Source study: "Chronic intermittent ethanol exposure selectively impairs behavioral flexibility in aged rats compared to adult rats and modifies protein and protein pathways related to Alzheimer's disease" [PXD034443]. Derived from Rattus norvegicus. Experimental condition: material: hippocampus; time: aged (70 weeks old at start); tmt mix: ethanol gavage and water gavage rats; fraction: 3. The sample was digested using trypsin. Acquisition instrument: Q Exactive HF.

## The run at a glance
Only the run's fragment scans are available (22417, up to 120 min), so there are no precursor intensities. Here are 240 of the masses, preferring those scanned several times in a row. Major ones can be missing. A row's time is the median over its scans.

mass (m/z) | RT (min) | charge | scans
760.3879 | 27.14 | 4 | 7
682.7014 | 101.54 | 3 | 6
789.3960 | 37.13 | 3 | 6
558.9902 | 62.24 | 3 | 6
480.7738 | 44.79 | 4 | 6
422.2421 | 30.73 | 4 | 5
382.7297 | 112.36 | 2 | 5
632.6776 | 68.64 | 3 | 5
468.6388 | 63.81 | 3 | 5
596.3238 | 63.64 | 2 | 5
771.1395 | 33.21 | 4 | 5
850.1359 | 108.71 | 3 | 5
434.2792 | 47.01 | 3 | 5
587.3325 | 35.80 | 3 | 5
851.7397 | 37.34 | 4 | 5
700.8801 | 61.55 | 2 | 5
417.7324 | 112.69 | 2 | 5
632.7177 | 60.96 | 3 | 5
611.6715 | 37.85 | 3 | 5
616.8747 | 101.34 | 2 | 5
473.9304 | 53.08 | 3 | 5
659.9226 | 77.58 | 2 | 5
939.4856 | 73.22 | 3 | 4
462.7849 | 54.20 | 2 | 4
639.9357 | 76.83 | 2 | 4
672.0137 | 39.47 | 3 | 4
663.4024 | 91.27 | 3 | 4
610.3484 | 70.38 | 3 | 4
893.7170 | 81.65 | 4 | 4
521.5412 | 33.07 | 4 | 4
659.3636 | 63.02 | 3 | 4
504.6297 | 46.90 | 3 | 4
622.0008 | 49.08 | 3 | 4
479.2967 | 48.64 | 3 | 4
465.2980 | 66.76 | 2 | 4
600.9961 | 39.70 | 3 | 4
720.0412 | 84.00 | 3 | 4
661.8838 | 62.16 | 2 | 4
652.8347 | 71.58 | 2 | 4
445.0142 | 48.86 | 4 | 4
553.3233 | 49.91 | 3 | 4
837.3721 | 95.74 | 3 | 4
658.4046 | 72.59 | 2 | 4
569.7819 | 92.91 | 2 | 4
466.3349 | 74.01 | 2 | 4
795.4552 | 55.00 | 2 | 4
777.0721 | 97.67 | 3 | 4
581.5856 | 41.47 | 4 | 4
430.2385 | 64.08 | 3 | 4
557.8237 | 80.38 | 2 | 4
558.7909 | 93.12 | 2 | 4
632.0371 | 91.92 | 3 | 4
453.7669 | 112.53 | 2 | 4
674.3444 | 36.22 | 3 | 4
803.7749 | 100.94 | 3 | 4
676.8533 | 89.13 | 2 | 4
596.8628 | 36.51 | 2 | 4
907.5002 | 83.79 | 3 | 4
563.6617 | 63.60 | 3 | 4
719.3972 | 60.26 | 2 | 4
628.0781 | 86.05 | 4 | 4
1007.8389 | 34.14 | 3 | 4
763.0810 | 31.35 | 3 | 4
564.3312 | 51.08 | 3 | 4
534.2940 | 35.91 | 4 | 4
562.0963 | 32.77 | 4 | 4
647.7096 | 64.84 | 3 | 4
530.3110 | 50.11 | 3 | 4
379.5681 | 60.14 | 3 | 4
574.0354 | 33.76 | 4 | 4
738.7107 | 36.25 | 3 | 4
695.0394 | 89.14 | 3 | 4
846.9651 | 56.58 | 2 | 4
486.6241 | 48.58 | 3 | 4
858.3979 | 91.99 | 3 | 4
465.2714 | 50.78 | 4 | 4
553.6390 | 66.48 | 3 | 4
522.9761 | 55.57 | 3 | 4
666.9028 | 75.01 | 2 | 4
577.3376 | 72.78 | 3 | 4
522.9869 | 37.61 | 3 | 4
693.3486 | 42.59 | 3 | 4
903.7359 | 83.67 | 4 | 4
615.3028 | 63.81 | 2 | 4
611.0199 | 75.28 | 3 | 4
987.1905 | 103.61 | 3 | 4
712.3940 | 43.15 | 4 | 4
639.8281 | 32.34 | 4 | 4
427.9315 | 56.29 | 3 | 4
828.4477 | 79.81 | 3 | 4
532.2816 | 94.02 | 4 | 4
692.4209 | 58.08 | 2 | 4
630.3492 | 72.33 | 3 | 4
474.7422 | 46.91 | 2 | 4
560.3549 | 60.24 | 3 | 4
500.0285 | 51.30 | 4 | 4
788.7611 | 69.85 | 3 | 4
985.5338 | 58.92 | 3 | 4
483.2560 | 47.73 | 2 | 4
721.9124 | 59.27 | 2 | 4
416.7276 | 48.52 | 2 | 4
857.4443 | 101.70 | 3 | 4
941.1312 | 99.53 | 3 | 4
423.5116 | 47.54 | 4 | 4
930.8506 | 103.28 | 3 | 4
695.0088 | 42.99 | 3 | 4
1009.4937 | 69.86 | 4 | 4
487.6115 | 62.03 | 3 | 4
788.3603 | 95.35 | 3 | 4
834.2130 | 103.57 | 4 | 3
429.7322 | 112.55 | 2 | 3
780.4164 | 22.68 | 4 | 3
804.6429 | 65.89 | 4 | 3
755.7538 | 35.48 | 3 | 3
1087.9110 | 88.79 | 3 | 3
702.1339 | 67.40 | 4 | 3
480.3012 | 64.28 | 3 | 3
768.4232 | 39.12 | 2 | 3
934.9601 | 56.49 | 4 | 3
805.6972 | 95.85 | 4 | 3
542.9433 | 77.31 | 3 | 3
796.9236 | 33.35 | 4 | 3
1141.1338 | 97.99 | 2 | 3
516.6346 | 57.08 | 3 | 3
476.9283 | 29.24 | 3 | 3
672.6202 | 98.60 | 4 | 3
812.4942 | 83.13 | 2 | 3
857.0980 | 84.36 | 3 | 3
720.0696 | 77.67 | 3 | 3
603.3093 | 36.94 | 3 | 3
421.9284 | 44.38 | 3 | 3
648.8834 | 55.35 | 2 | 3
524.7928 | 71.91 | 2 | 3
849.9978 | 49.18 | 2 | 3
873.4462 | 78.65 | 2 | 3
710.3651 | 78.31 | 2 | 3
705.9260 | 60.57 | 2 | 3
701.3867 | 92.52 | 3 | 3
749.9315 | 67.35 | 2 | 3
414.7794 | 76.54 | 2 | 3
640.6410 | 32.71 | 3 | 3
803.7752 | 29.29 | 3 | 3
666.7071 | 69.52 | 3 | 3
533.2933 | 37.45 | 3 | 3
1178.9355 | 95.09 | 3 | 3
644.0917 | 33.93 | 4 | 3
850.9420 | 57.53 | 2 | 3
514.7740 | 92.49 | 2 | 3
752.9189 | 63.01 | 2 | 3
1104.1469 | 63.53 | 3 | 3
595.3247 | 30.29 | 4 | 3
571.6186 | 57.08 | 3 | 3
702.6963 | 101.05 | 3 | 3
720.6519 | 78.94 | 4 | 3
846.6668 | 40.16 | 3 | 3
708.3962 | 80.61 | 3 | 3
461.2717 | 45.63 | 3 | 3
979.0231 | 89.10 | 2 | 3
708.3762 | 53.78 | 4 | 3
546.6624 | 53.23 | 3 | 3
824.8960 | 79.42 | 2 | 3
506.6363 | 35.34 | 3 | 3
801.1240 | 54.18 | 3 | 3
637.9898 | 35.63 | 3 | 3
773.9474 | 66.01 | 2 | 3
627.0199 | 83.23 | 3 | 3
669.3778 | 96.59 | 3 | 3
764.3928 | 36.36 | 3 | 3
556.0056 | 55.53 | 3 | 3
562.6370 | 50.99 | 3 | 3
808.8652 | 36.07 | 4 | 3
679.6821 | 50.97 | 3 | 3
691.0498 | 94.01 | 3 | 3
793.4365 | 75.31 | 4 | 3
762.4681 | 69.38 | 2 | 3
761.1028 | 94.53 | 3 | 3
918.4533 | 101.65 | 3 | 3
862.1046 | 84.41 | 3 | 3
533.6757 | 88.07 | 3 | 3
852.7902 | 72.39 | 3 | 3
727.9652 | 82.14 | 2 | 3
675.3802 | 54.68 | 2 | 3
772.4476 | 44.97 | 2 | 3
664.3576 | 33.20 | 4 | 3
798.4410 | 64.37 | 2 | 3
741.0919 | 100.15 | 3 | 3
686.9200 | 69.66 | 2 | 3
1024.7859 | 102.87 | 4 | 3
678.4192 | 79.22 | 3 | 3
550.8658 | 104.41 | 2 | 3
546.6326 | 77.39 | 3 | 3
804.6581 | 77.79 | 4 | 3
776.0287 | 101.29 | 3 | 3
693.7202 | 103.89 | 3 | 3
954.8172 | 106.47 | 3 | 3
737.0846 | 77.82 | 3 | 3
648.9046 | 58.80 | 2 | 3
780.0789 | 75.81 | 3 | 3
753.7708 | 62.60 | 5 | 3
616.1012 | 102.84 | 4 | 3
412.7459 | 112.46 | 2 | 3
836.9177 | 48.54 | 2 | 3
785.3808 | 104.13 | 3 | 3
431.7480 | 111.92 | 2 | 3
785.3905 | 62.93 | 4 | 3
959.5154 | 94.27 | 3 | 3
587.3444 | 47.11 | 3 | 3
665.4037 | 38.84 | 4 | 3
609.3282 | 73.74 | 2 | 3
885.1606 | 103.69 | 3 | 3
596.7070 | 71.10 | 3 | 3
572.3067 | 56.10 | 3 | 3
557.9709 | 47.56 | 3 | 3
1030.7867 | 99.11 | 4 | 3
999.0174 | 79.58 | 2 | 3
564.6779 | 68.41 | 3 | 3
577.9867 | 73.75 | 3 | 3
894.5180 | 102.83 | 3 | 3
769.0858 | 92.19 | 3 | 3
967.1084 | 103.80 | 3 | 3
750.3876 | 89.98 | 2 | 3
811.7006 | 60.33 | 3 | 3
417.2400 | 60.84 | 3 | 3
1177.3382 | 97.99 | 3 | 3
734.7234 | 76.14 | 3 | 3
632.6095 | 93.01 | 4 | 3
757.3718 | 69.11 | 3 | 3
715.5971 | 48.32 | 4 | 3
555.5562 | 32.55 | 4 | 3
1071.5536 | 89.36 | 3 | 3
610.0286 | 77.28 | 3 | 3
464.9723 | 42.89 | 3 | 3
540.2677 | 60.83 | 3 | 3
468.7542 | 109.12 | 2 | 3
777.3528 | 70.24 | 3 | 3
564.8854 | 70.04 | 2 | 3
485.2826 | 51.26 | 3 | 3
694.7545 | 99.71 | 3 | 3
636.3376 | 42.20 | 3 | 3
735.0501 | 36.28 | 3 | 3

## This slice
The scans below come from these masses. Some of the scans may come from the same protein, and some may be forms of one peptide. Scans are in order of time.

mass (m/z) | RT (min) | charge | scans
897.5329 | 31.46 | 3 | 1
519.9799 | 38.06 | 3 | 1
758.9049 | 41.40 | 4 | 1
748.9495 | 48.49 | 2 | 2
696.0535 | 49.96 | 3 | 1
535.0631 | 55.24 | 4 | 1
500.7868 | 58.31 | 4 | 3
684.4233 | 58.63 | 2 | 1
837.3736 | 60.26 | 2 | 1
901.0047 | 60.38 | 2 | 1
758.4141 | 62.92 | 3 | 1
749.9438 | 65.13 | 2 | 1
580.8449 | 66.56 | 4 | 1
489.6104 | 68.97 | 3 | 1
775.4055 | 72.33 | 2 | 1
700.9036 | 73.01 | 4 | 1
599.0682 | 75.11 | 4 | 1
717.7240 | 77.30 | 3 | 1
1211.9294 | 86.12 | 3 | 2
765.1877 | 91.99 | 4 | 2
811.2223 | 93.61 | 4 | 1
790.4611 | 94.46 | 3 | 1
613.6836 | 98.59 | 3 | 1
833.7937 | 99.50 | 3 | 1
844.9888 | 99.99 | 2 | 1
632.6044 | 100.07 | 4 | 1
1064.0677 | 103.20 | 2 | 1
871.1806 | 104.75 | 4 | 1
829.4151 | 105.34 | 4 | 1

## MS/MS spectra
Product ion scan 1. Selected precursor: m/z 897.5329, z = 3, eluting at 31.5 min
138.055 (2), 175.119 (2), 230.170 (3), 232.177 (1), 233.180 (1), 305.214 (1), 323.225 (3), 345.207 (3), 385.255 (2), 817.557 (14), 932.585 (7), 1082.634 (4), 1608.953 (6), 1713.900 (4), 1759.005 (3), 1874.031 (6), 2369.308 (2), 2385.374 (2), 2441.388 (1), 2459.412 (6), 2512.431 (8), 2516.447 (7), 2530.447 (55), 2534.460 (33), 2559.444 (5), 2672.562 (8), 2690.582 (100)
Sequences that fit: {"(tmtpro)-TK(tmtpro)EDEK(tmtpro)DDK(tmtpro)PIR": "90%"}
Source protein: 26S proteasome regulatory subunit 7 (Psmc2, Q63347)
Ions assigned:
175.119 → y1
305.214 → intact tag
385.255 → y3
817.557 → y4
932.585 → y5
1082.634 → b4
1608.953 → y8
1759.005 → b7
1874.031 → b8
2385.374 → b10-H2O
2690.582 → prec

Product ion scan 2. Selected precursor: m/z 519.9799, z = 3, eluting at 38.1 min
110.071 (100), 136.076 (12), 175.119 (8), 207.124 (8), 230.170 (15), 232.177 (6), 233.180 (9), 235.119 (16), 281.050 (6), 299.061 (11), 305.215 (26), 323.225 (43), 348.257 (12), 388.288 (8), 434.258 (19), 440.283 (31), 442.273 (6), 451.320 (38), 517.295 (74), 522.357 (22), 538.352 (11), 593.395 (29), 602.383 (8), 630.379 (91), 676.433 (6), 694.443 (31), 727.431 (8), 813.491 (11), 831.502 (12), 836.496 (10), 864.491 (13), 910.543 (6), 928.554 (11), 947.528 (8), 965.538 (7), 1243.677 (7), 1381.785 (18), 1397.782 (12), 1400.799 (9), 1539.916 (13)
Sequences that fit: {"(tmtpro)-PDLPHTAAK(tmtpro)": "99%"}
Source protein: Protein kinase C and casein kinase substrate in neurons protein 1 (Pacsin1, Q9Z0W5)
Ions assigned:
110.071 → imm(H)
207.124 → internal PH-CO
235.119 → internal PH
305.215 → intact tag
451.320 → y1
517.295 → b2
522.357 → y2
593.395 → y3
602.383 → a3
630.379 → b3
676.433 → y4-H2O
694.443 → y4
727.431 → b4
813.491 → y5-H2O
831.502 → y5
836.496 → a5
864.491 → b5
910.543 → y6-H2O
928.554 → y6
947.528 → b6-H2O
965.538 → b6

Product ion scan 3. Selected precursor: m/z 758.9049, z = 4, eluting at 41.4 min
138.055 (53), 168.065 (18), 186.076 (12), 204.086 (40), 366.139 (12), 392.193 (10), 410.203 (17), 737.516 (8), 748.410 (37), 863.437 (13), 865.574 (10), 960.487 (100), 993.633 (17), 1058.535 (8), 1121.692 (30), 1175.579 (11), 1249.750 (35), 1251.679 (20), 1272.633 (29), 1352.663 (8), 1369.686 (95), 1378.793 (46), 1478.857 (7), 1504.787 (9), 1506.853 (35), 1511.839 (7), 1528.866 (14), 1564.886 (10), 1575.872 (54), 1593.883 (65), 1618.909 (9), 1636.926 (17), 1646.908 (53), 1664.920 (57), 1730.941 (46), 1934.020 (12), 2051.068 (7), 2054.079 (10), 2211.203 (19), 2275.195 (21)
Sequences that fit: unknown

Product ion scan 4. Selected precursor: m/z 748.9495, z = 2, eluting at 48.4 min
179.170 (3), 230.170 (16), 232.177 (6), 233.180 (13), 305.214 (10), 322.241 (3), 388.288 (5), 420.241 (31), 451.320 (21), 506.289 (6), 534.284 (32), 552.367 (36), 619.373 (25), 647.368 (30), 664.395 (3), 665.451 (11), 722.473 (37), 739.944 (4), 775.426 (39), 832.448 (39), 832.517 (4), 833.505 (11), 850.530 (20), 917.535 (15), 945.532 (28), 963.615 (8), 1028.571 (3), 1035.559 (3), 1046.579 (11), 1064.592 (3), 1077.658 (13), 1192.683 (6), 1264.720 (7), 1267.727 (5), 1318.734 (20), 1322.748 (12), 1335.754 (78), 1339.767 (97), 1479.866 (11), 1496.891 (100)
Sequences that fit: {"(tmtpro)-DNIQGITK(tmtpro)": "99%"}
Source protein: Histone H4 (H4c2, P62804)
Ions assigned:
305.214 → intact tag
420.241 → b1
451.320 → y1
506.289 → a2
534.284 → b2
552.367 → y2
619.373 → a3
647.368 → b3
665.451 → y3
722.473 → y4
739.944 → prec-H2O²⁺
775.426 → b4
832.448 → b5
832.517 → y5-H2O
833.505 → y5-NH3
850.530 → y5
917.535 → a6
945.532 → b6
963.615 → y6
1028.571 → b7-H2O
1046.579 → b7
1077.658 → y7
1496.891 → prec

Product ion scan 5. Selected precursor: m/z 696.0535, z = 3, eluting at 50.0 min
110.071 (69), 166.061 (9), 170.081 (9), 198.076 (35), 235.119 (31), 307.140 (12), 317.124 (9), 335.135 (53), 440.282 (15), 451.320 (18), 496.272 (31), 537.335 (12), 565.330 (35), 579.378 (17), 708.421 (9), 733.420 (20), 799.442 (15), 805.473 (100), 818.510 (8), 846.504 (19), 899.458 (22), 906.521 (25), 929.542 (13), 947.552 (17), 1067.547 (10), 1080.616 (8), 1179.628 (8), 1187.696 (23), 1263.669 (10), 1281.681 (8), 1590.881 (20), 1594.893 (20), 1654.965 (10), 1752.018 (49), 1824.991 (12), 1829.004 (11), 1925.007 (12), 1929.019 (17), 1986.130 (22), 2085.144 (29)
Sequences that fit: unknown

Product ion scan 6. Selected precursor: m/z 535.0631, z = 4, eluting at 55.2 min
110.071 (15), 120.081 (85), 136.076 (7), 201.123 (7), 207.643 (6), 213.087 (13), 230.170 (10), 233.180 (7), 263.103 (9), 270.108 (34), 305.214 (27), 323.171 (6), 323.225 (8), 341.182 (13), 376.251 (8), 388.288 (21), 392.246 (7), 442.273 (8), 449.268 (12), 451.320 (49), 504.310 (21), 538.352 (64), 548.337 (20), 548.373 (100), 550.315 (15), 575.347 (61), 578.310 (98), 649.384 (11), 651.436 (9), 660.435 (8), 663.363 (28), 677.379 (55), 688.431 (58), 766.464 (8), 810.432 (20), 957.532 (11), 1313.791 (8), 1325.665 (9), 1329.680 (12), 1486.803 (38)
Sequences that fit: {"(tmtpro)-SGEVFDK(tmtpro)DLSK(tmtpro)": "99%"}
Source protein: Disheveled-associated activator of morphogenesis 1 (Daam1, A0A8I6GM04)
Ions assigned:
120.081 → imm(F)
201.123 → internal LS
263.103 → internal FD
305.214 → intact tag
392.246 → b1
449.268 → b2
451.320 → y1
538.352 → y2
548.337 → internal DK(tmtpro)
550.315 → a3
578.310 → b3
649.384 → a4
651.436 → y3
663.363 → internal DK(tmtpro)D
677.379 → b4
766.464 → y4
810.432 → internal FDK(tmtpro)D
1313.791 → y6
1486.803 → b8

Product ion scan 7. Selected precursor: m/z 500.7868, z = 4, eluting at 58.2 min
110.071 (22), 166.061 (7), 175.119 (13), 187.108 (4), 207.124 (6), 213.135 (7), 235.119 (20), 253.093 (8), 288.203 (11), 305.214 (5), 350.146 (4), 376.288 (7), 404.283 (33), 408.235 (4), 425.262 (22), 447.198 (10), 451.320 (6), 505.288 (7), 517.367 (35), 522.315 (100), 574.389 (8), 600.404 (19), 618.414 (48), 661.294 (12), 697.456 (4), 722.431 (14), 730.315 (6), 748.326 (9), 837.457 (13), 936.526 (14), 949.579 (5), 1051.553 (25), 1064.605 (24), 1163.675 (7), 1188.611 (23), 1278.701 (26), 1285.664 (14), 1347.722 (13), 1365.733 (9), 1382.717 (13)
Sequences that fit: {"(tmtpro)-VLTPPHDVDSLPHLR": "99%"}
Source protein: Calmodulin regulated spectrin-associated protein family, member 3 (Camsap3, A0A8I6AHT4)
Ions assigned:
110.071 → imm(H)
175.119 → y1
207.124 → internal PH-CO
213.135 → y3²⁺
235.119 → internal PH
253.093 → internal HD
288.203 → y2
305.214 → intact tag
350.146 → internal PHD
376.288 → a1
404.283 → b1
408.235 → y3-NH3
425.262 → y3
447.198 → internal PPHD
505.288 → y4-NH3
517.367 → b2
522.315 → y4
600.404 → b3-H2O
618.414 → b3
661.294 → internal PPHDVD
697.456 → b4-H2O
722.431 → y6
837.457 → y7
936.526 → y8
949.579 → b6
1051.553 → y9
1064.605 → b7
1163.675 → b8
1188.611 → y10
1278.701 → b9
1285.664 → y11
1347.722 → b10-H2O
1365.733 → b10
1382.717 → y12

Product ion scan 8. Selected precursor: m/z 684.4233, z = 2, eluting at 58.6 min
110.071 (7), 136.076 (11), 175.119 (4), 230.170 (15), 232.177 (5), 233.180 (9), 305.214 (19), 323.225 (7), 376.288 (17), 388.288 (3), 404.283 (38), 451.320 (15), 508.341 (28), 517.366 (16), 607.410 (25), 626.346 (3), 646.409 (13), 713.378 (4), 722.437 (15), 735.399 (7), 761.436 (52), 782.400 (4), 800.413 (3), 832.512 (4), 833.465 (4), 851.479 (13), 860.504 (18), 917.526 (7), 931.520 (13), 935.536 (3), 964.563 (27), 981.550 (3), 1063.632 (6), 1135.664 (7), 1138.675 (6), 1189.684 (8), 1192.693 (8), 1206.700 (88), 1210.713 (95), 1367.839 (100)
Sequences that fit: {"(tmtpro)-VLEDVGK(tmtpro)": "99%"}
Source protein: Protein kinase C and casein kinase substrate in neurons protein 1 (Pacsin1, Q9Z0W5)
Ions assigned:
305.214 → intact tag
376.288 → a1
404.283 → b1
451.320 → y1
508.341 → y2
517.366 → b2
607.410 → y3
646.409 → b3
722.437 → y4
761.436 → b4
832.512 → a5
833.465 → y5-H2O
851.479 → y5
860.504 → b5
917.526 → b6
964.563 → y6
1367.839 → prec

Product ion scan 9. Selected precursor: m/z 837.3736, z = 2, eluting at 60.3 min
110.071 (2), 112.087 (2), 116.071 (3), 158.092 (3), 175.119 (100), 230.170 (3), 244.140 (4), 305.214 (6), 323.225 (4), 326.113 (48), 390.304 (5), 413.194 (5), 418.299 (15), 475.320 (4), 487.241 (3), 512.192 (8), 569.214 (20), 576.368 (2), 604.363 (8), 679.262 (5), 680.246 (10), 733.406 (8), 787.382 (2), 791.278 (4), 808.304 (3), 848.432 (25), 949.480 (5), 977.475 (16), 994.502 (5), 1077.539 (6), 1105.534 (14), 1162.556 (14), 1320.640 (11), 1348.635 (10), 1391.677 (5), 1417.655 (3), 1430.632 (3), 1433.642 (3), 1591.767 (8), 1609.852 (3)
Sequences that fit: {"(tmtpro)-LGEEDEQGWC(triox)R": "90%"}
Source protein: Protein kinase C and casein kinase substrate in neurons protein 1 (Pacsin1, Q9Z0W5)
Ions assigned:
112.087 → imm(R-NH3)
158.092 → y1-NH3
175.119 → y1
305.214 → intact tag
326.113 → y2
390.304 → a1
418.299 → b1
475.320 → b2
512.192 → y3
569.214 → y4
576.368 → a3
604.363 → b3
680.246 → y5-NH3
733.406 → b4
808.304 → y6-H2O
848.432 → b5
949.480 → a6
977.475 → b6
1077.539 → a7
1105.534 → b7
1162.556 → b8
1320.640 → a9
1348.635 → b9

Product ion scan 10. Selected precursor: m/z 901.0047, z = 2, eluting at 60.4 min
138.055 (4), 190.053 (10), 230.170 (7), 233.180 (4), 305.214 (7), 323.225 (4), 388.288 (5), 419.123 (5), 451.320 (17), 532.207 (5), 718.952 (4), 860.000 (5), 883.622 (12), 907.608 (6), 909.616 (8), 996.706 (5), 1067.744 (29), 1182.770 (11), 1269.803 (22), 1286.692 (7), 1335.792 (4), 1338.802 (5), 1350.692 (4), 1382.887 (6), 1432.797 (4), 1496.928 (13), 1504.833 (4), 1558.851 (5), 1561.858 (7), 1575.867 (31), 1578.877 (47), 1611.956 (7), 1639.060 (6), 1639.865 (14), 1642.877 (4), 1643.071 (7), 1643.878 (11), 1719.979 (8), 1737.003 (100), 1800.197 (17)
Sequences that fit: {"(ac)-M(ox)DNLSDALK(tmtpro)K(tmtpro)": "99%"}
Source protein: Rap1 GTPase-GDP dissociation stimulator 1 (Rap1gds1, A0A0G2K1D2)
Ions assigned:
190.053 → b1
305.214 → intact tag
419.123 → b3
451.320 → y1
532.207 → b4
883.622 → y2
996.706 → y3
1067.744 → y4
1182.770 → y5
1269.803 → y6
1286.692 → b9-CH4SO
1350.692 → b9
1382.887 → y7
1496.928 → y8
1611.956 → y9

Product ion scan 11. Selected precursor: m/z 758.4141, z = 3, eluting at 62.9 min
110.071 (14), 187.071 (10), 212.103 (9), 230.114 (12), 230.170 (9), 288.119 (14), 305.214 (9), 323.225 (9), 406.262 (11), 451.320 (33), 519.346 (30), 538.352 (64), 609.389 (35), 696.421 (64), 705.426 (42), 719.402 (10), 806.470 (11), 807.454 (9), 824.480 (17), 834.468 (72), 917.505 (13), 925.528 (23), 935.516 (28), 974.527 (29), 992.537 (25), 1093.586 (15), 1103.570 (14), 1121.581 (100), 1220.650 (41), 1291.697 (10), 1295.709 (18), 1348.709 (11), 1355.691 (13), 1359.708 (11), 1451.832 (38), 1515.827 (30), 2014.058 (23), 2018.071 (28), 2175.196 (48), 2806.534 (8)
Sequences that fit: {"(tmtpro)-TLWETGEVQTQSASK(tmtpro)": "99%"}
Source protein: Lymphocyte-specific protein 1 (Lsp1, A0A8I5ZYW3)
Ions assigned:
187.071 → internal GE
212.103 → internal QT-H2O
230.114 → internal QT
288.119 → internal ETG
305.214 → intact tag
406.262 → b1
451.320 → y1
519.346 → b2
538.352 → y2
609.389 → y3
696.421 → y4
705.426 → b3
806.470 → y5-H2O
807.454 → y5-NH3
824.480 → y5
834.468 → b4
917.505 → b5-H2O
925.528 → y6
935.516 → b5
974.527 → b6-H2O
992.537 → b6
1093.586 → a7
1103.570 → b7-H2O
1121.581 → b7
1220.650 → b8
1348.709 → b9

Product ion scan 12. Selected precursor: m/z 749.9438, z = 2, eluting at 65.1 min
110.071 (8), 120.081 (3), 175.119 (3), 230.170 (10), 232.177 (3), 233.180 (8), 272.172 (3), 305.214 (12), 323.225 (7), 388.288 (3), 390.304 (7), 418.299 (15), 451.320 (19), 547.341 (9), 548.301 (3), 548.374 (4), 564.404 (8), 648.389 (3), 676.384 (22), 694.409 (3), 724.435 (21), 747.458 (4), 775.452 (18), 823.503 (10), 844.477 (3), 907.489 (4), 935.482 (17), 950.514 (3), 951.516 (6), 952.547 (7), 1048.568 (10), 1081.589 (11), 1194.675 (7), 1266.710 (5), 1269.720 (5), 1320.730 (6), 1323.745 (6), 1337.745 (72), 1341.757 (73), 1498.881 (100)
Sequences that fit: {"(tmtpro)-LEEVC(cam)LK(tmtpro)": "99%"}
Source protein: Calmodulin regulated spectrin-associated protein family, member 3 (Camsap3, A0A8I6AHT4)
Ions assigned:
305.214 → intact tag
390.304 → a1
418.299 → b1
451.320 → y1
547.341 → b2
564.404 → y2
648.389 → a3
676.384 → b3
724.435 → y3
747.458 → a4
775.452 → b4
823.503 → y4
907.489 → a5
935.482 → b5
952.547 → y5
1048.568 → b6
1081.589 → y6
1498.881 → prec

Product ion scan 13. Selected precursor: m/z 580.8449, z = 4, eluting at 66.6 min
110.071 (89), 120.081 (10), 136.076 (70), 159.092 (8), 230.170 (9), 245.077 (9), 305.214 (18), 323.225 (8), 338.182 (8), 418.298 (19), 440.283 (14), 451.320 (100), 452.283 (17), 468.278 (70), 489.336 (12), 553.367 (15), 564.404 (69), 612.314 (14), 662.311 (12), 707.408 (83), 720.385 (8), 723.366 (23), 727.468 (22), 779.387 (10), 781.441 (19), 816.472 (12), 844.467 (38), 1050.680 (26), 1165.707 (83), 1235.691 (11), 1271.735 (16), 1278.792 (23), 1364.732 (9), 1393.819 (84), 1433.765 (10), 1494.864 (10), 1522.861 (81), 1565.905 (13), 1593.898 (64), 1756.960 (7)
Sequences that fit: {"(tmtpro)-LAEK(tmtpro)DLDEAYLK(tmtpro)": "99%"}
Source protein: Shisa family member 7 (Shisa7, D3ZPJ0)
Ions assigned:
136.076 → imm(Y)
245.077 → internal DE
305.214 → intact tag
418.298 → b1
451.320 → y1
489.336 → b2
564.404 → y2
727.468 → y3
1050.680 → b4
1165.707 → b5
1278.792 → b6
1393.819 → b7
1494.864 → a8
1522.861 → b8
1565.905 → a9
1593.898 → b9
1756.960 → b10

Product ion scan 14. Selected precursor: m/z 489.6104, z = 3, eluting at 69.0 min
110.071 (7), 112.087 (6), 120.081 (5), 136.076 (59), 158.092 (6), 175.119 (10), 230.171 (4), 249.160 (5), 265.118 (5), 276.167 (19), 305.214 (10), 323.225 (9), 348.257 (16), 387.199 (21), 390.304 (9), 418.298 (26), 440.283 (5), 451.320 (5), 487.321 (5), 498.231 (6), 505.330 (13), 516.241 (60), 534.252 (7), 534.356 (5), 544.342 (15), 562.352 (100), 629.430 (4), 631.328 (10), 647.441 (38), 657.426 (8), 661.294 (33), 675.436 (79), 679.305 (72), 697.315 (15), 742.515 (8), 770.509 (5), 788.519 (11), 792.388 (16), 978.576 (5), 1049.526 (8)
Sequences that fit: {"(tmtpro)-ISGLIYEE(-h2o)TR": "70%", "(tmtpro)-ISGLIYE(-h2o)ETR": "15%"}
Source protein: Histone H4 (H4c2, P62804)
Ions assigned (first sequence):
112.087 → imm(R-NH3)
136.076 → imm(Y)
158.092 → y1-NH3
175.119 → y1
276.167 → y2
305.214 → intact tag
387.199 → y3
390.304 → a1
418.298 → b1
487.321 → b2-H2O
498.231 → y4-H2O
505.330 → b2
516.241 → y4
534.356 → a3
544.342 → b3-H2O
562.352 → b3
647.441 → a4
657.426 → b4-H2O
661.294 → y5-H2O
675.436 → b4
679.305 → y5
770.509 → b5-H2O
788.519 → b5
792.388 → y6
1049.526 → y9

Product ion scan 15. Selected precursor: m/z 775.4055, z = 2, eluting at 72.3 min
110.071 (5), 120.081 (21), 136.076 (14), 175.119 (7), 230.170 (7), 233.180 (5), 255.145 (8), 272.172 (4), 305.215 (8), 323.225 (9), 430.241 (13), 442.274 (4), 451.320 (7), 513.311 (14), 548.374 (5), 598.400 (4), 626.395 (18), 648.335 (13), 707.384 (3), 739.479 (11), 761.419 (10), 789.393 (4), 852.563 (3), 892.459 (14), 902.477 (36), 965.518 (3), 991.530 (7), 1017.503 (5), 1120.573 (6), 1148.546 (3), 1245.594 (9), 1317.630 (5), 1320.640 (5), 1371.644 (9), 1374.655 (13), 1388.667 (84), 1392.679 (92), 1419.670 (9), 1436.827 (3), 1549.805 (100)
Sequences that fit: {"(tmtpro)-PMDLMVEASPR": "99%"}
Source protein: Serine/threonine-protein phosphatase 2A 55 kDa regulatory subunit B delta isoform (Ppp2r2d, P56932) (or a close relative)
Ions assigned:
175.119 → y1
255.145 → y2-NH3
272.172 → y2
305.215 → intact tag
430.241 → y4
648.335 → b3
761.419 → b4
789.393 → y7
892.459 → b5
902.477 → y8
991.530 → b6
1017.503 → y9
1120.573 → b7
1148.546 → y10
1549.805 → prec

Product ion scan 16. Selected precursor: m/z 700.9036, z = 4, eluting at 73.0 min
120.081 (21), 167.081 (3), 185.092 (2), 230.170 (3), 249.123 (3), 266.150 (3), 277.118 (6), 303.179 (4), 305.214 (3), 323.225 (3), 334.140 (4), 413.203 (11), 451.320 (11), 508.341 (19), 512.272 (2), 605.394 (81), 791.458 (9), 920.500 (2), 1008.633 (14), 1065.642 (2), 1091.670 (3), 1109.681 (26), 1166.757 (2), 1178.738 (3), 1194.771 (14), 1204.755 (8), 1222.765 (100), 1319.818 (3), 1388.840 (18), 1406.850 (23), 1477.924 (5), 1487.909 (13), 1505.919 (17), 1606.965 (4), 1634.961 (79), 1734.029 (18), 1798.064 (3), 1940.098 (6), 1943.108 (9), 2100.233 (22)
Sequences that fit: {"(tmtpro)-K(tmtpro)VGDTIPSVEVFEGEPGK(tmtpro)": "99%"}
Source protein: Peroxiredoxin-5, mitochondrial (Prdx5, Q9R063)
Ions assigned:
120.081 → imm(F)
167.081 → internal PS-H2O
185.092 → internal PS
249.123 → internal FE-CO
277.118 → internal FE
305.214 → intact tag
334.140 → internal FEG
413.203 → internal PSVE
451.320 → y1
508.341 → y2
512.272 → internal PSVEV
605.394 → y3
791.458 → y5
920.500 → y6
1008.633 → b4
1091.670 → b5-H2O
1109.681 → b5
1194.771 → a6
1204.755 → b6-H2O
1222.765 → b6
1319.818 → b7
1388.840 → b8-H2O
1406.850 → b8
1477.924 → a9
1487.909 → b9-H2O
1505.919 → b9
1606.965 → a10
1634.961 → b10
1734.029 → b11

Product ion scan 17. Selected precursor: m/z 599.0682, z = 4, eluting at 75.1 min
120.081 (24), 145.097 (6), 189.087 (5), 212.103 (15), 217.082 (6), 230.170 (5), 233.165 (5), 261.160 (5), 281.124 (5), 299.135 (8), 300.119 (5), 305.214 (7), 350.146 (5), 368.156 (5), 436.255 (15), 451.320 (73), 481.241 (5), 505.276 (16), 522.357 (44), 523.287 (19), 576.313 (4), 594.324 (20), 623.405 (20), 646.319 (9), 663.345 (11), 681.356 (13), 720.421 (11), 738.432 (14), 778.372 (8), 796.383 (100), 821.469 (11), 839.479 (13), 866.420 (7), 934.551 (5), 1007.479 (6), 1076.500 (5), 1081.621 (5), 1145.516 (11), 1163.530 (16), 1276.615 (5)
Sequences that fit: {"(tmtpro)-MSASDPNSSIFLTDTAK(tmtpro)": "99%"}
Source protein: Tryptophan--tRNA ligase, cytoplasmic (Wars1, Q6P7B0)
Ions assigned:
120.081 → imm(F)
189.087 → internal TD-CO
212.103 → internal PN
217.082 → internal TD
233.165 → internal IF-CO
261.160 → internal IF
281.124 → internal PNS-H2O
299.135 → internal PNS
300.119 → internal SDP
305.214 → intact tag
436.255 → b1
451.320 → y1
505.276 → b2-H2O
522.357 → y2
523.287 → b2
576.313 → b3-H2O
594.324 → b3
623.405 → y3
646.319 → internal PNSSIF
663.345 → b4-H2O
681.356 → b4
720.421 → y4-H2O
738.432 → y4
778.372 → b5-H2O
796.383 → b5
821.469 → y5-H2O
839.479 → y5
934.551 → y6-H2O
1007.479 → b7
1076.500 → b8-H2O
1081.621 → y7-H2O
1163.530 → b9-H2O
1276.615 → b10-H2O

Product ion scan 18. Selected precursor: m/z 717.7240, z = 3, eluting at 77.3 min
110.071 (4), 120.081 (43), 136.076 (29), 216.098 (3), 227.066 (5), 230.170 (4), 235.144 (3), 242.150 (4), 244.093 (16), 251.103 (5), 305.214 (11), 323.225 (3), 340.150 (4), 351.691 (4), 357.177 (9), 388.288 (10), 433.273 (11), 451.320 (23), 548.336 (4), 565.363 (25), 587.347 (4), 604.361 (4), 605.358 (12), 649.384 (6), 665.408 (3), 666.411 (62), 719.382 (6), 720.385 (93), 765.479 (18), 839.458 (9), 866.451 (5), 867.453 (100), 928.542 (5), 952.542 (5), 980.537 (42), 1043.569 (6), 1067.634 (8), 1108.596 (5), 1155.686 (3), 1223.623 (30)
Sequences that fit: {"(tmtpro)-QTADFLQDYVTNK(tmtpro)": "99%"}
Source protein: A kinase (PRKA) anchor protein 8-like (Akap8l, A0A9K3Y6N0)
Ions assigned:
120.081 → imm(F)
136.076 → imm(Y)
216.098 → internal TN
242.150 → internal LQ
244.093 → internal QD
305.214 → intact tag
357.177 → internal LQD
433.273 → b1
451.320 → y1
548.336 → y2-NH3
565.363 → y2
587.347 → b3-H2O
605.358 → b3
649.384 → y3-NH3
666.411 → y3
720.385 → b4
765.479 → y4
839.458 → a5
867.453 → b5
928.542 → y5
952.542 → a6
980.537 → b6
1043.569 → y6
1108.596 → b7
1223.623 → b8

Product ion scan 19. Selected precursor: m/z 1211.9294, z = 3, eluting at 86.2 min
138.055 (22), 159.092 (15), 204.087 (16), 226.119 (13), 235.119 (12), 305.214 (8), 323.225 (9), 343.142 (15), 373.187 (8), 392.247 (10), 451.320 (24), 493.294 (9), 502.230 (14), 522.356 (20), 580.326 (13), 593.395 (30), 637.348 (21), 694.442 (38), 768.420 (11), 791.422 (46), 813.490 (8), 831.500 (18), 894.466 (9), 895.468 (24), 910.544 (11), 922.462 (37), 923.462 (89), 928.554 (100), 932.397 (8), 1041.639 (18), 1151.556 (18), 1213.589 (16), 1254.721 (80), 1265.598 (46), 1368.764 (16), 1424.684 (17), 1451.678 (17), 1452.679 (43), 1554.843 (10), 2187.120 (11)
Against scan 2, this peptide measures about 2075.85 Da heavier. Shared peaks include scan 2's y1, y2, y3, y4, y5 and y6.
Sequences that fit: {"(tmtpro)-STSGPGMPMNWPQFEEWNPDLPHTAAK(tmtpro)": "99%"}
Source protein: Protein kinase C and casein kinase substrate in neurons protein 1 (Pacsin1, Q9Z0W5)
Ions assigned:
159.092 → imm(W)
226.119 → internal PQ
235.119 → internal PH
305.214 → intact tag
343.142 → internal PMN
373.187 → internal PQF
392.247 → b1
451.320 → y1
493.294 → b2
502.230 → internal PQFE
522.356 → y2
580.326 → b3
593.395 → y3
637.348 → b4
694.442 → y4
768.420 → y11-H2O²⁺
791.422 → b6
813.490 → y5-H2O
831.500 → y5
894.466 → a7
910.544 → y6-H2O
922.462 → b7
928.554 → y6
1041.639 → y7

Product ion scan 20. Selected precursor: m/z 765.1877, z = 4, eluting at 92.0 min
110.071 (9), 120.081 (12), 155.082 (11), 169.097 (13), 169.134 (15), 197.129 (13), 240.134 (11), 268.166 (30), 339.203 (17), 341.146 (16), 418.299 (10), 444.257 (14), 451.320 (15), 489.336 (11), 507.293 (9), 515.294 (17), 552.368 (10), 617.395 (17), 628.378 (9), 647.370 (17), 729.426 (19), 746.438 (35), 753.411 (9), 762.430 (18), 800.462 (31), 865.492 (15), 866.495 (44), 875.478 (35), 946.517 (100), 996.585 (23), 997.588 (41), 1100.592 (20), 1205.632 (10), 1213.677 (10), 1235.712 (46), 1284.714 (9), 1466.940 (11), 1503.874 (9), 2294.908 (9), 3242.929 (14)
Sequences that fit: {"(tmtpro)-LAQEEAPGLALSAPVAPAAPVATLAPATR": "99%"}
Source protein: Calmodulin regulated spectrin-associated protein family, member 3 (Camsap3, A0A8I6AHT4)
Ions assigned:
155.082 → internal PG
169.097 → internal AP
169.134 → internal PV-CO
197.129 → internal PV
240.134 → internal APA
268.166 → internal PGL
339.203 → internal APGL
418.299 → b1
444.257 → y4
489.336 → b2
507.293 → internal PVAPAA
515.294 → y5
617.395 → b3
628.378 → y6
729.426 → y7
746.438 → b4
800.462 → y8
875.478 → b5
946.517 → b6
996.585 → y10
1100.592 → b8
1213.677 → b9
1235.712 → y13
1284.714 → b10

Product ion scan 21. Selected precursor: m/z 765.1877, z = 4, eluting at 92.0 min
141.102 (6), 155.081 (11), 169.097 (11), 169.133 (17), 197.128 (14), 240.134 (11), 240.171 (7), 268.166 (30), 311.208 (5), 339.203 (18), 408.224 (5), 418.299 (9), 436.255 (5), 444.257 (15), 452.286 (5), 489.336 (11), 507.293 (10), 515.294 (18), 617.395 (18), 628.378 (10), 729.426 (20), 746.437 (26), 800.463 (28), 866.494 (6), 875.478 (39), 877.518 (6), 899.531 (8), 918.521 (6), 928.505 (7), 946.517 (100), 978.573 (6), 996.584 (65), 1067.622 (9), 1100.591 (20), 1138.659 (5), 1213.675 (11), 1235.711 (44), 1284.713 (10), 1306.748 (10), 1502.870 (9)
Same precursor as scan 20 and at about the same time. Shared peaks include scan 20's b10, y4, y5, y6, y7, y8, y10 and y13.
Sequences that fit: {"(tmtpro)-LAQEEAPGLALSAPVAPAAPVATLAPATR": "99%"}
Source protein: Calmodulin regulated spectrin-associated protein family, member 3 (Camsap3, A0A8I6AHT4)
Ions assigned:
141.102 → internal AP-CO
155.081 → internal PG
169.097 → internal AP
169.133 → internal PV-CO
197.128 → internal PV
240.134 → internal APA
268.166 → internal PGL
339.203 → internal APGL
418.299 → b1
436.255 → internal PVAPA
444.257 → y4
452.286 → internal PGLAL
489.336 → b2
507.293 → internal PVAPAA
515.294 → y5
617.395 → b3
628.378 → y6
729.426 → y7
746.437 → b4
800.463 → y8
875.478 → b5
899.531 → y9
918.521 → a6
928.505 → b6-H2O
946.517 → b6
978.573 → y10-H2O
996.584 → y10
1067.622 → y11
1100.591 → b8
1138.659 → y12
1213.675 → b9
1235.711 → y13
1284.713 → b10
1306.748 → y14
1502.870 → y16

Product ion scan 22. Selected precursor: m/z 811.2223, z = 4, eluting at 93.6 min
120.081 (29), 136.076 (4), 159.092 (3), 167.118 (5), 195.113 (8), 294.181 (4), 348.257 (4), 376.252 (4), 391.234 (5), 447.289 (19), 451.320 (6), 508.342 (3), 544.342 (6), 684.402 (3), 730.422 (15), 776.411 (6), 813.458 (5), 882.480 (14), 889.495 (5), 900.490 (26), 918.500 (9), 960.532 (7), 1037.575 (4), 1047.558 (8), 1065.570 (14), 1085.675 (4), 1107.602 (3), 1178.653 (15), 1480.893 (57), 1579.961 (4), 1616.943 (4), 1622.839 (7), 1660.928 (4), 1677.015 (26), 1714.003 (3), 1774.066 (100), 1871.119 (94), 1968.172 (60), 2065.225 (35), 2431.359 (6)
Sequences that fit: {"(tmtpro)-EVQDLAFLDVVSK(tmtpro)LRSHENK(tmtpro) selected as M+2": "90%"}
Source protein: Rap1 GTPase-GDP dissociation stimulator 1 (Rap1gds1, A0A0G2K1D2)
Ions assigned:
120.081 → imm(F)
451.320 → y1
776.411 → b4
813.458 → y4-H2O
889.495 → b5
900.490 → y5-H2O
918.500 → y5
960.532 → b6
1107.602 → b7

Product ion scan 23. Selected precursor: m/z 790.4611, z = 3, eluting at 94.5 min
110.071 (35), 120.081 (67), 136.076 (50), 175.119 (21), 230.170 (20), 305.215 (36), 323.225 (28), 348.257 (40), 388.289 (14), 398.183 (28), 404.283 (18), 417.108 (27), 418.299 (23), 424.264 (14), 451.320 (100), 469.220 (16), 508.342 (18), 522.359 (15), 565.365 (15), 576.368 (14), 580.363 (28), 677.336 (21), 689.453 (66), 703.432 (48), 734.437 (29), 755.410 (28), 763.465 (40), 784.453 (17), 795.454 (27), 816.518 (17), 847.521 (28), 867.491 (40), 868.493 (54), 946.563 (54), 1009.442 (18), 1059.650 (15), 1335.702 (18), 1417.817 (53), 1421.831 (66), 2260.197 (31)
Sequences that fit: {"(tmtpro)-STVAALLQNLYQPTGGK(tmtpro)": "90%"}
Source protein: Antigen peptide transporter 2 (TAP2C, Q63521)
Ions assigned:
136.076 → imm(Y)
305.215 → intact tag
451.320 → y1
508.342 → y2
565.365 → y3
734.437 → b5
763.465 → y5
784.453 → prec-H2O³⁺
847.521 → b6

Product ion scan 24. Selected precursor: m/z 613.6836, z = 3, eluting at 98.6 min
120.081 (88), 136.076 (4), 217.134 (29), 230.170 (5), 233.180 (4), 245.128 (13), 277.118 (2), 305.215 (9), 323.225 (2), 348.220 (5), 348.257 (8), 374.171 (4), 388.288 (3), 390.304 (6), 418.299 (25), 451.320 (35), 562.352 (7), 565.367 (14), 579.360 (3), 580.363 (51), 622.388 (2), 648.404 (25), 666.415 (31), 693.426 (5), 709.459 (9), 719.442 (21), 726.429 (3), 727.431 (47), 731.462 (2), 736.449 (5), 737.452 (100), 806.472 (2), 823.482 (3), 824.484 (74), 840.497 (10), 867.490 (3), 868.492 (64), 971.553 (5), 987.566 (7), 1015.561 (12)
Sequences that fit: {"(tmtpro)-IFTAMFPFEK(tmtpro)": "99%"}
Source protein: Integrin subunit alpha D (Itgam, A0A0G2K4L8)
Ions assigned:
120.081 → imm(F)
217.134 → internal FP-CO
245.128 → internal FP
277.118 → internal FE
305.215 → intact tag
374.171 → internal PFE
390.304 → a1
418.299 → b1
451.320 → y1
562.352 → y2-H2O
565.367 → b2
580.363 → y2
648.404 → b3-H2O
666.415 → b3
709.459 → a4
719.442 → b4-H2O
727.431 → y3
737.452 → b4
806.472 → y4-H2O
824.484 → y4
840.497 → a5
868.492 → b5
971.553 → y5
987.566 → a6
1015.561 → b6

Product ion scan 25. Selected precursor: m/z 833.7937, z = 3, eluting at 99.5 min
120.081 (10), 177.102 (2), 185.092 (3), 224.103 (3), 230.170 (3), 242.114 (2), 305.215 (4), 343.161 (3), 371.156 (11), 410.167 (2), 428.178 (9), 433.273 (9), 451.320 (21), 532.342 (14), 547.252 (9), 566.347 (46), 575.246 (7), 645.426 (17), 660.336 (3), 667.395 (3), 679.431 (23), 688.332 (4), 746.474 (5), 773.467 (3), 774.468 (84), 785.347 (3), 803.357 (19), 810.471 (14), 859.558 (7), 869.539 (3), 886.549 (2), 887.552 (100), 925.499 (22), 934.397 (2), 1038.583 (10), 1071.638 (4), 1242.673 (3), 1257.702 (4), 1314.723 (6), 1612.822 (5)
Sequences that fit: {"(tmtpro)-QVLEIPSGEGFLDMIDK(tmtpro)": "99%"}
Source protein: Phosducin-like protein (Pdcl, Q63737)
Ions assigned:
120.081 → imm(F)
185.092 → internal PS
224.103 → internal PSG-H2O
242.114 → internal PSG
305.215 → intact tag
371.156 → internal PSGE
428.178 → internal PSGEG
433.273 → b1
451.320 → y1
532.342 → b2
566.347 → y2
575.246 → internal PSGEGF
645.426 → b3
679.431 → y3
746.474 → a4
774.468 → b4
810.471 → y4
859.558 → a5
869.539 → b5-H2O
887.552 → b5
925.499 → y5
1038.583 → y6
1071.638 → b7
1242.673 → y8
1257.702 → b9
1314.723 → b10
1612.822 → y12

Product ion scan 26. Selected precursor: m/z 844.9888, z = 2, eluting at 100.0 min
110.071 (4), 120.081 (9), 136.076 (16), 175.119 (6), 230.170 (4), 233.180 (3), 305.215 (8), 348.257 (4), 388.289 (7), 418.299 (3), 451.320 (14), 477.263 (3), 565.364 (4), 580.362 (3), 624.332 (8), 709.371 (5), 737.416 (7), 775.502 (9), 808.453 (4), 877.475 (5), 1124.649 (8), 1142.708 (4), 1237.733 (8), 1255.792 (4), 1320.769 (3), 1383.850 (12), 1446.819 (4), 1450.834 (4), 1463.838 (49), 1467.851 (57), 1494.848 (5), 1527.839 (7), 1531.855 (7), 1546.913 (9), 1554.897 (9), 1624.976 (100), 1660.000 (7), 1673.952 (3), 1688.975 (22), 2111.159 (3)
Sequences that fit: {"(tmtpro)-M(ox)LGYFSLVGLLR": "90%"}
Source protein: Eukaryotic translation initiation factor 3 subunit L (Eif3l, A0A8I5ZLD0)
Ions assigned:
120.081 → imm(F)
136.076 → imm(Y)
175.119 → y1
305.215 → intact tag
1124.649 → y10
1237.733 → y11
1688.975 → prec

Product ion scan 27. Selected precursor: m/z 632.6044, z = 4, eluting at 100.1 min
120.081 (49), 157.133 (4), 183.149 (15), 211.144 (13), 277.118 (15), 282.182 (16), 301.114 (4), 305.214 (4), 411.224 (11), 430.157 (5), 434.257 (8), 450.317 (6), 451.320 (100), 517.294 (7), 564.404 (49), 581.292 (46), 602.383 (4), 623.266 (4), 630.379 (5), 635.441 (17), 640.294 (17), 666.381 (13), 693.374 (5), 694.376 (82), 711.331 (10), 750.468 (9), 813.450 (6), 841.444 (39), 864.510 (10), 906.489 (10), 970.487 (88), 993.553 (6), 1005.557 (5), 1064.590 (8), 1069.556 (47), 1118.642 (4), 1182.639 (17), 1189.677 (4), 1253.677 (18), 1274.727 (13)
Sequences that fit: {"(tmtpro)-EM(ox)IFEVLAPLAENDAIK(tmtpro)": "99%"}
Source protein: Rap1 GTPase-GDP dissociation stimulator 1 (Rap1gds1, A0A0G2K1D2)
Ions assigned:
120.081 → imm(F)
183.149 → internal PL-CO
211.144 → internal PL
277.118 → internal FE
282.182 → internal LAP
301.114 → internal NDA
305.214 → intact tag
411.224 → internal PLAE
430.157 → internal AEND
434.257 → b1
451.320 → y1
517.294 → b2-CH4SO
564.404 → y2
581.292 → b2
630.379 → b3-CH4SO
635.441 → y3
640.294 → internal PLAEND
666.381 → a3
694.376 → b3
750.468 → y4
813.450 → a4
841.444 → b4
864.510 → y5
906.489 → b5-CH4SO
970.487 → b5
993.553 → y6
1005.557 → b6-CH4SO
1064.590 → y7
1069.556 → b6
1118.642 → b7-CH4SO
1182.639 → b7
1189.677 → b8-CH4SO
1253.677 → b8
1274.727 → y9

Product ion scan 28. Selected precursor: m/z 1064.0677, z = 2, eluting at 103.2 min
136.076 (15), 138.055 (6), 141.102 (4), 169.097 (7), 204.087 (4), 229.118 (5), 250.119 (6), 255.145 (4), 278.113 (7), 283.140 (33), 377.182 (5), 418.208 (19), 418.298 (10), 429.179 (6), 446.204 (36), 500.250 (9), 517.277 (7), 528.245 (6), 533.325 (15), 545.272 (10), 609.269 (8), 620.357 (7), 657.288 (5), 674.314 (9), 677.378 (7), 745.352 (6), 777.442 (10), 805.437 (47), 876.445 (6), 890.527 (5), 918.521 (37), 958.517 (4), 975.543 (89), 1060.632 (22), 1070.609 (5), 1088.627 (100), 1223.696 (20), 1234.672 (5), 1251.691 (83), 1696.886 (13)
Sequences that fit: {"(tmtpro)-LDSGQLGLYPANYVEAI": "99%"}
Source protein: Protein kinase C and casein kinase substrate in neurons protein 1 (Pacsin1, Q9Z0W5)
Ions assigned:
136.076 → imm(Y)
141.102 → internal PA-CO
169.097 → internal PA
229.118 → internal VE
250.119 → internal NY-CO
278.113 → internal NY
283.140 → internal PAN
377.182 → internal NYV
418.298 → b1
446.204 → internal YPAN
533.325 → b2
545.272 → internal PANYV
620.357 → b3
674.314 → internal PANYVE
677.378 → b4
777.442 → a5
805.437 → b5
876.445 → y8
890.527 → a6
918.521 → b6
958.517 → b7-NH3
975.543 → b7
1060.632 → a8
1070.609 → b8-H2O
1088.627 → b8
1223.696 → a9
1234.672 → b9-NH3
1251.691 → b9
1696.886 → b13

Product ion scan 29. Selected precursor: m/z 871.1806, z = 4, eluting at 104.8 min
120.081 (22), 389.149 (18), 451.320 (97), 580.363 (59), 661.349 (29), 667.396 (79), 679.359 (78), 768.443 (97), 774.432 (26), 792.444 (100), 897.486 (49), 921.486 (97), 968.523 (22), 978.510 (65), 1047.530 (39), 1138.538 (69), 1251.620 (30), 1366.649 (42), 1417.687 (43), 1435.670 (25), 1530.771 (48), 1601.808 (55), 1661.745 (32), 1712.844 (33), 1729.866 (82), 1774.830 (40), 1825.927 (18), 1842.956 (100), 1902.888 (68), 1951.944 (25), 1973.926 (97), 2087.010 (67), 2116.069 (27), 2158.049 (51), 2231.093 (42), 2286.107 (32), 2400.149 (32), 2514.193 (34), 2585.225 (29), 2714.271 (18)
Sequences that fit: no peptide assigned

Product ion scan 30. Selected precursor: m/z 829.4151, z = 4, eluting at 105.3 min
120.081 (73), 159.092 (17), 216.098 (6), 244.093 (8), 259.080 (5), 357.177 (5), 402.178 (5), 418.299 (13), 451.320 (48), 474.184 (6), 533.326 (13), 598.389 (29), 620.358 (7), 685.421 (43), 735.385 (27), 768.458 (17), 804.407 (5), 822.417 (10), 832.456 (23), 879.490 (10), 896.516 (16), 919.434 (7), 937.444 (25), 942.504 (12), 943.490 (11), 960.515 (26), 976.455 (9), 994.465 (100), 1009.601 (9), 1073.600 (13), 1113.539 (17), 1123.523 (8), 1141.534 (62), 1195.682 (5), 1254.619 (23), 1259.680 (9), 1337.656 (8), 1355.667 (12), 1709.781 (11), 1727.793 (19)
Sequences that fit: {"(tmtpro)-IDSDSDGFLTENELSQWIQM(ox)SFK(tmtpro)": "99%"}
Source protein: Reticulocalbin-2 (Rcn2, Q62703)
Ions assigned:
120.081 → imm(F)
159.092 → imm(W)
216.098 → internal SQ
244.093 → internal EN
357.177 → internal NEL
402.178 → internal SQW
418.299 → b1
451.320 → y1
474.184 → internal TENE
533.326 → b2
598.389 → y2
620.358 → b3
685.421 → y3
735.385 → b4
768.458 → y4-CH4SO
804.407 → b5-H2O
822.417 → b5
832.456 → y4
896.516 → y5-CH4SO
919.434 → b6-H2O
937.444 → b6
942.504 → y5-H2O
943.490 → y5-NH3
960.515 → y5
976.455 → b7-H2O
994.465 → b7
1009.601 → y6-CH4SO
1073.600 → y6
1113.539 → a8
1123.523 → b8-H2O
1141.534 → b8
1195.682 → y7-CH4SO
1254.619 → b9
1259.680 → y7
1337.656 → b10-H2O
1355.667 → b10
1709.781 → b13-H2O
1727.793 → b13

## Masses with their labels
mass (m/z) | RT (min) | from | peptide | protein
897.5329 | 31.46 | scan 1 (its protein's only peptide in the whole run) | (tmtpro)-TK(tmtpro)EDEK(tmtpro)DDK(tmtpro)PIR | Psmc2 (rests on one peptide)
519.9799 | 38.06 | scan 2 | (tmtpro)-PDLPHTAAK(tmtpro) | Pacsin1
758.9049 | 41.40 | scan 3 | unknown | -
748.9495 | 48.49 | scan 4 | (tmtpro)-DNIQGITK(tmtpro) | H4c2
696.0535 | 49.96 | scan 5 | unknown | -
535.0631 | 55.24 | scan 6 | (tmtpro)-SGEVFDK(tmtpro)DLSK(tmtpro) | Daam1
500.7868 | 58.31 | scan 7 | (tmtpro)-VLTPPHDVDSLPHLR | Camsap3
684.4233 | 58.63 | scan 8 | (tmtpro)-VLEDVGK(tmtpro) | Pacsin1
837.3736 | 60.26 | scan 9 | (tmtpro)-LGEEDEQGWC(triox)R | Pacsin1
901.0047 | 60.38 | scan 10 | (ac)-M(ox)DNLSDALK(tmtpro)K(tmtpro) | Rap1gds1
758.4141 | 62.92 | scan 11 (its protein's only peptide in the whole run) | (tmtpro)-TLWETGEVQTQSASK(tmtpro) | Lsp1 (rests on one peptide)
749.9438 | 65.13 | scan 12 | (tmtpro)-LEEVC(cam)LK(tmtpro) | Camsap3
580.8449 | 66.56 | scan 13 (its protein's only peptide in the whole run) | (tmtpro)-LAEK(tmtpro)DLDEAYLK(tmtpro) | Shisa7 (rests on one peptide)
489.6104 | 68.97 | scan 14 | (tmtpro)-ISGLIYEE(-h2o)TR (site uncertain) | H4c2
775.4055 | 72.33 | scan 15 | (tmtpro)-PMDLMVEASPR | Ppp2r2d (or a close relative)
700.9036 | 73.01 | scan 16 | (tmtpro)-K(tmtpro)VGDTIPSVEVFEGEPGK(tmtpro) | Prdx5
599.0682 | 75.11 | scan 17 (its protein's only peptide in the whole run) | (tmtpro)-MSASDPNSSIFLTDTAK(tmtpro) | Wars1 (rests on one peptide)
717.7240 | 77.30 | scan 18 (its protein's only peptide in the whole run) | (tmtpro)-QTADFLQDYVTNK(tmtpro) | Akap8l (rests on one peptide)
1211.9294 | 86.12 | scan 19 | (tmtpro)-STSGPGMPMNWPQFEEWNPDLPHTAAK(tmtpro) | Pacsin1
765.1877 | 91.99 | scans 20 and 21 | (tmtpro)-LAQEEAPGLALSAPVAPAAPVATLAPATR | Camsap3
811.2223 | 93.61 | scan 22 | (tmtpro)-EVQDLAFLDVVSK(tmtpro)LRSHENK(tmtpro) selected as M+2 | Rap1gds1
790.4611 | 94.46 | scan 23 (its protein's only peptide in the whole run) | (tmtpro)-STVAALLQNLYQPTGGK(tmtpro) | TAP2C (rests on one peptide)
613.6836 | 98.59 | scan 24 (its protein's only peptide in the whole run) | (tmtpro)-IFTAMFPFEK(tmtpro) | Itgam (rests on one peptide)
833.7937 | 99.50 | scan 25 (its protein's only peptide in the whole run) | (tmtpro)-QVLEIPSGEGFLDMIDK(tmtpro) | Pdcl (rests on one peptide)
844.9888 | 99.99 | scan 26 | (tmtpro)-M(ox)LGYFSLVGLLR | Eif3l
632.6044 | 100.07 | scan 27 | (tmtpro)-EM(ox)IFEVLAPLAENDAIK(tmtpro) | Rap1gds1
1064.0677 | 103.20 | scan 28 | (tmtpro)-LDSGQLGLYPANYVEAI | Pacsin1
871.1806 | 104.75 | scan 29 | unknown | -
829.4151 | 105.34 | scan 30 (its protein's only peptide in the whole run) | (tmtpro)-IDSDSDGFLTENELSQWIQM(ox)SFK(tmtpro) | Rcn2 (rests on one peptide)

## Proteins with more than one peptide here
- Scans 2, 8, 9, 19 and 28: 5 peptides of Protein kinase C and casein kinase substrate in neurons protein 1 (Pacsin1, Q9Z0W5). These scans cover residues 209-215, 286-312, 412-422 and 425-441 of its 441 residues.
- Scans 4 and 14: 2 peptides of Histone H4 (H4c2, P62804). These scans cover residues 25-32 and 47-56 of its 103 residues.
- Scans 7, 12, 20 and 21: 3 peptides of Calmodulin regulated spectrin-associated protein family, member 3 (Camsap3, A0A8I6AHT4). These scans cover residues 279-285, 824-838 and 965-993 of its 1281 residues.
- Scans 10, 22 and 27: 3 peptides of Rap1 GTPase-GDP dissociation stimulator 1 (Rap1gds1, A0A0G2K1D2). These scans cover residues 1-10, 242-258 and 571-590 of its 607 residues.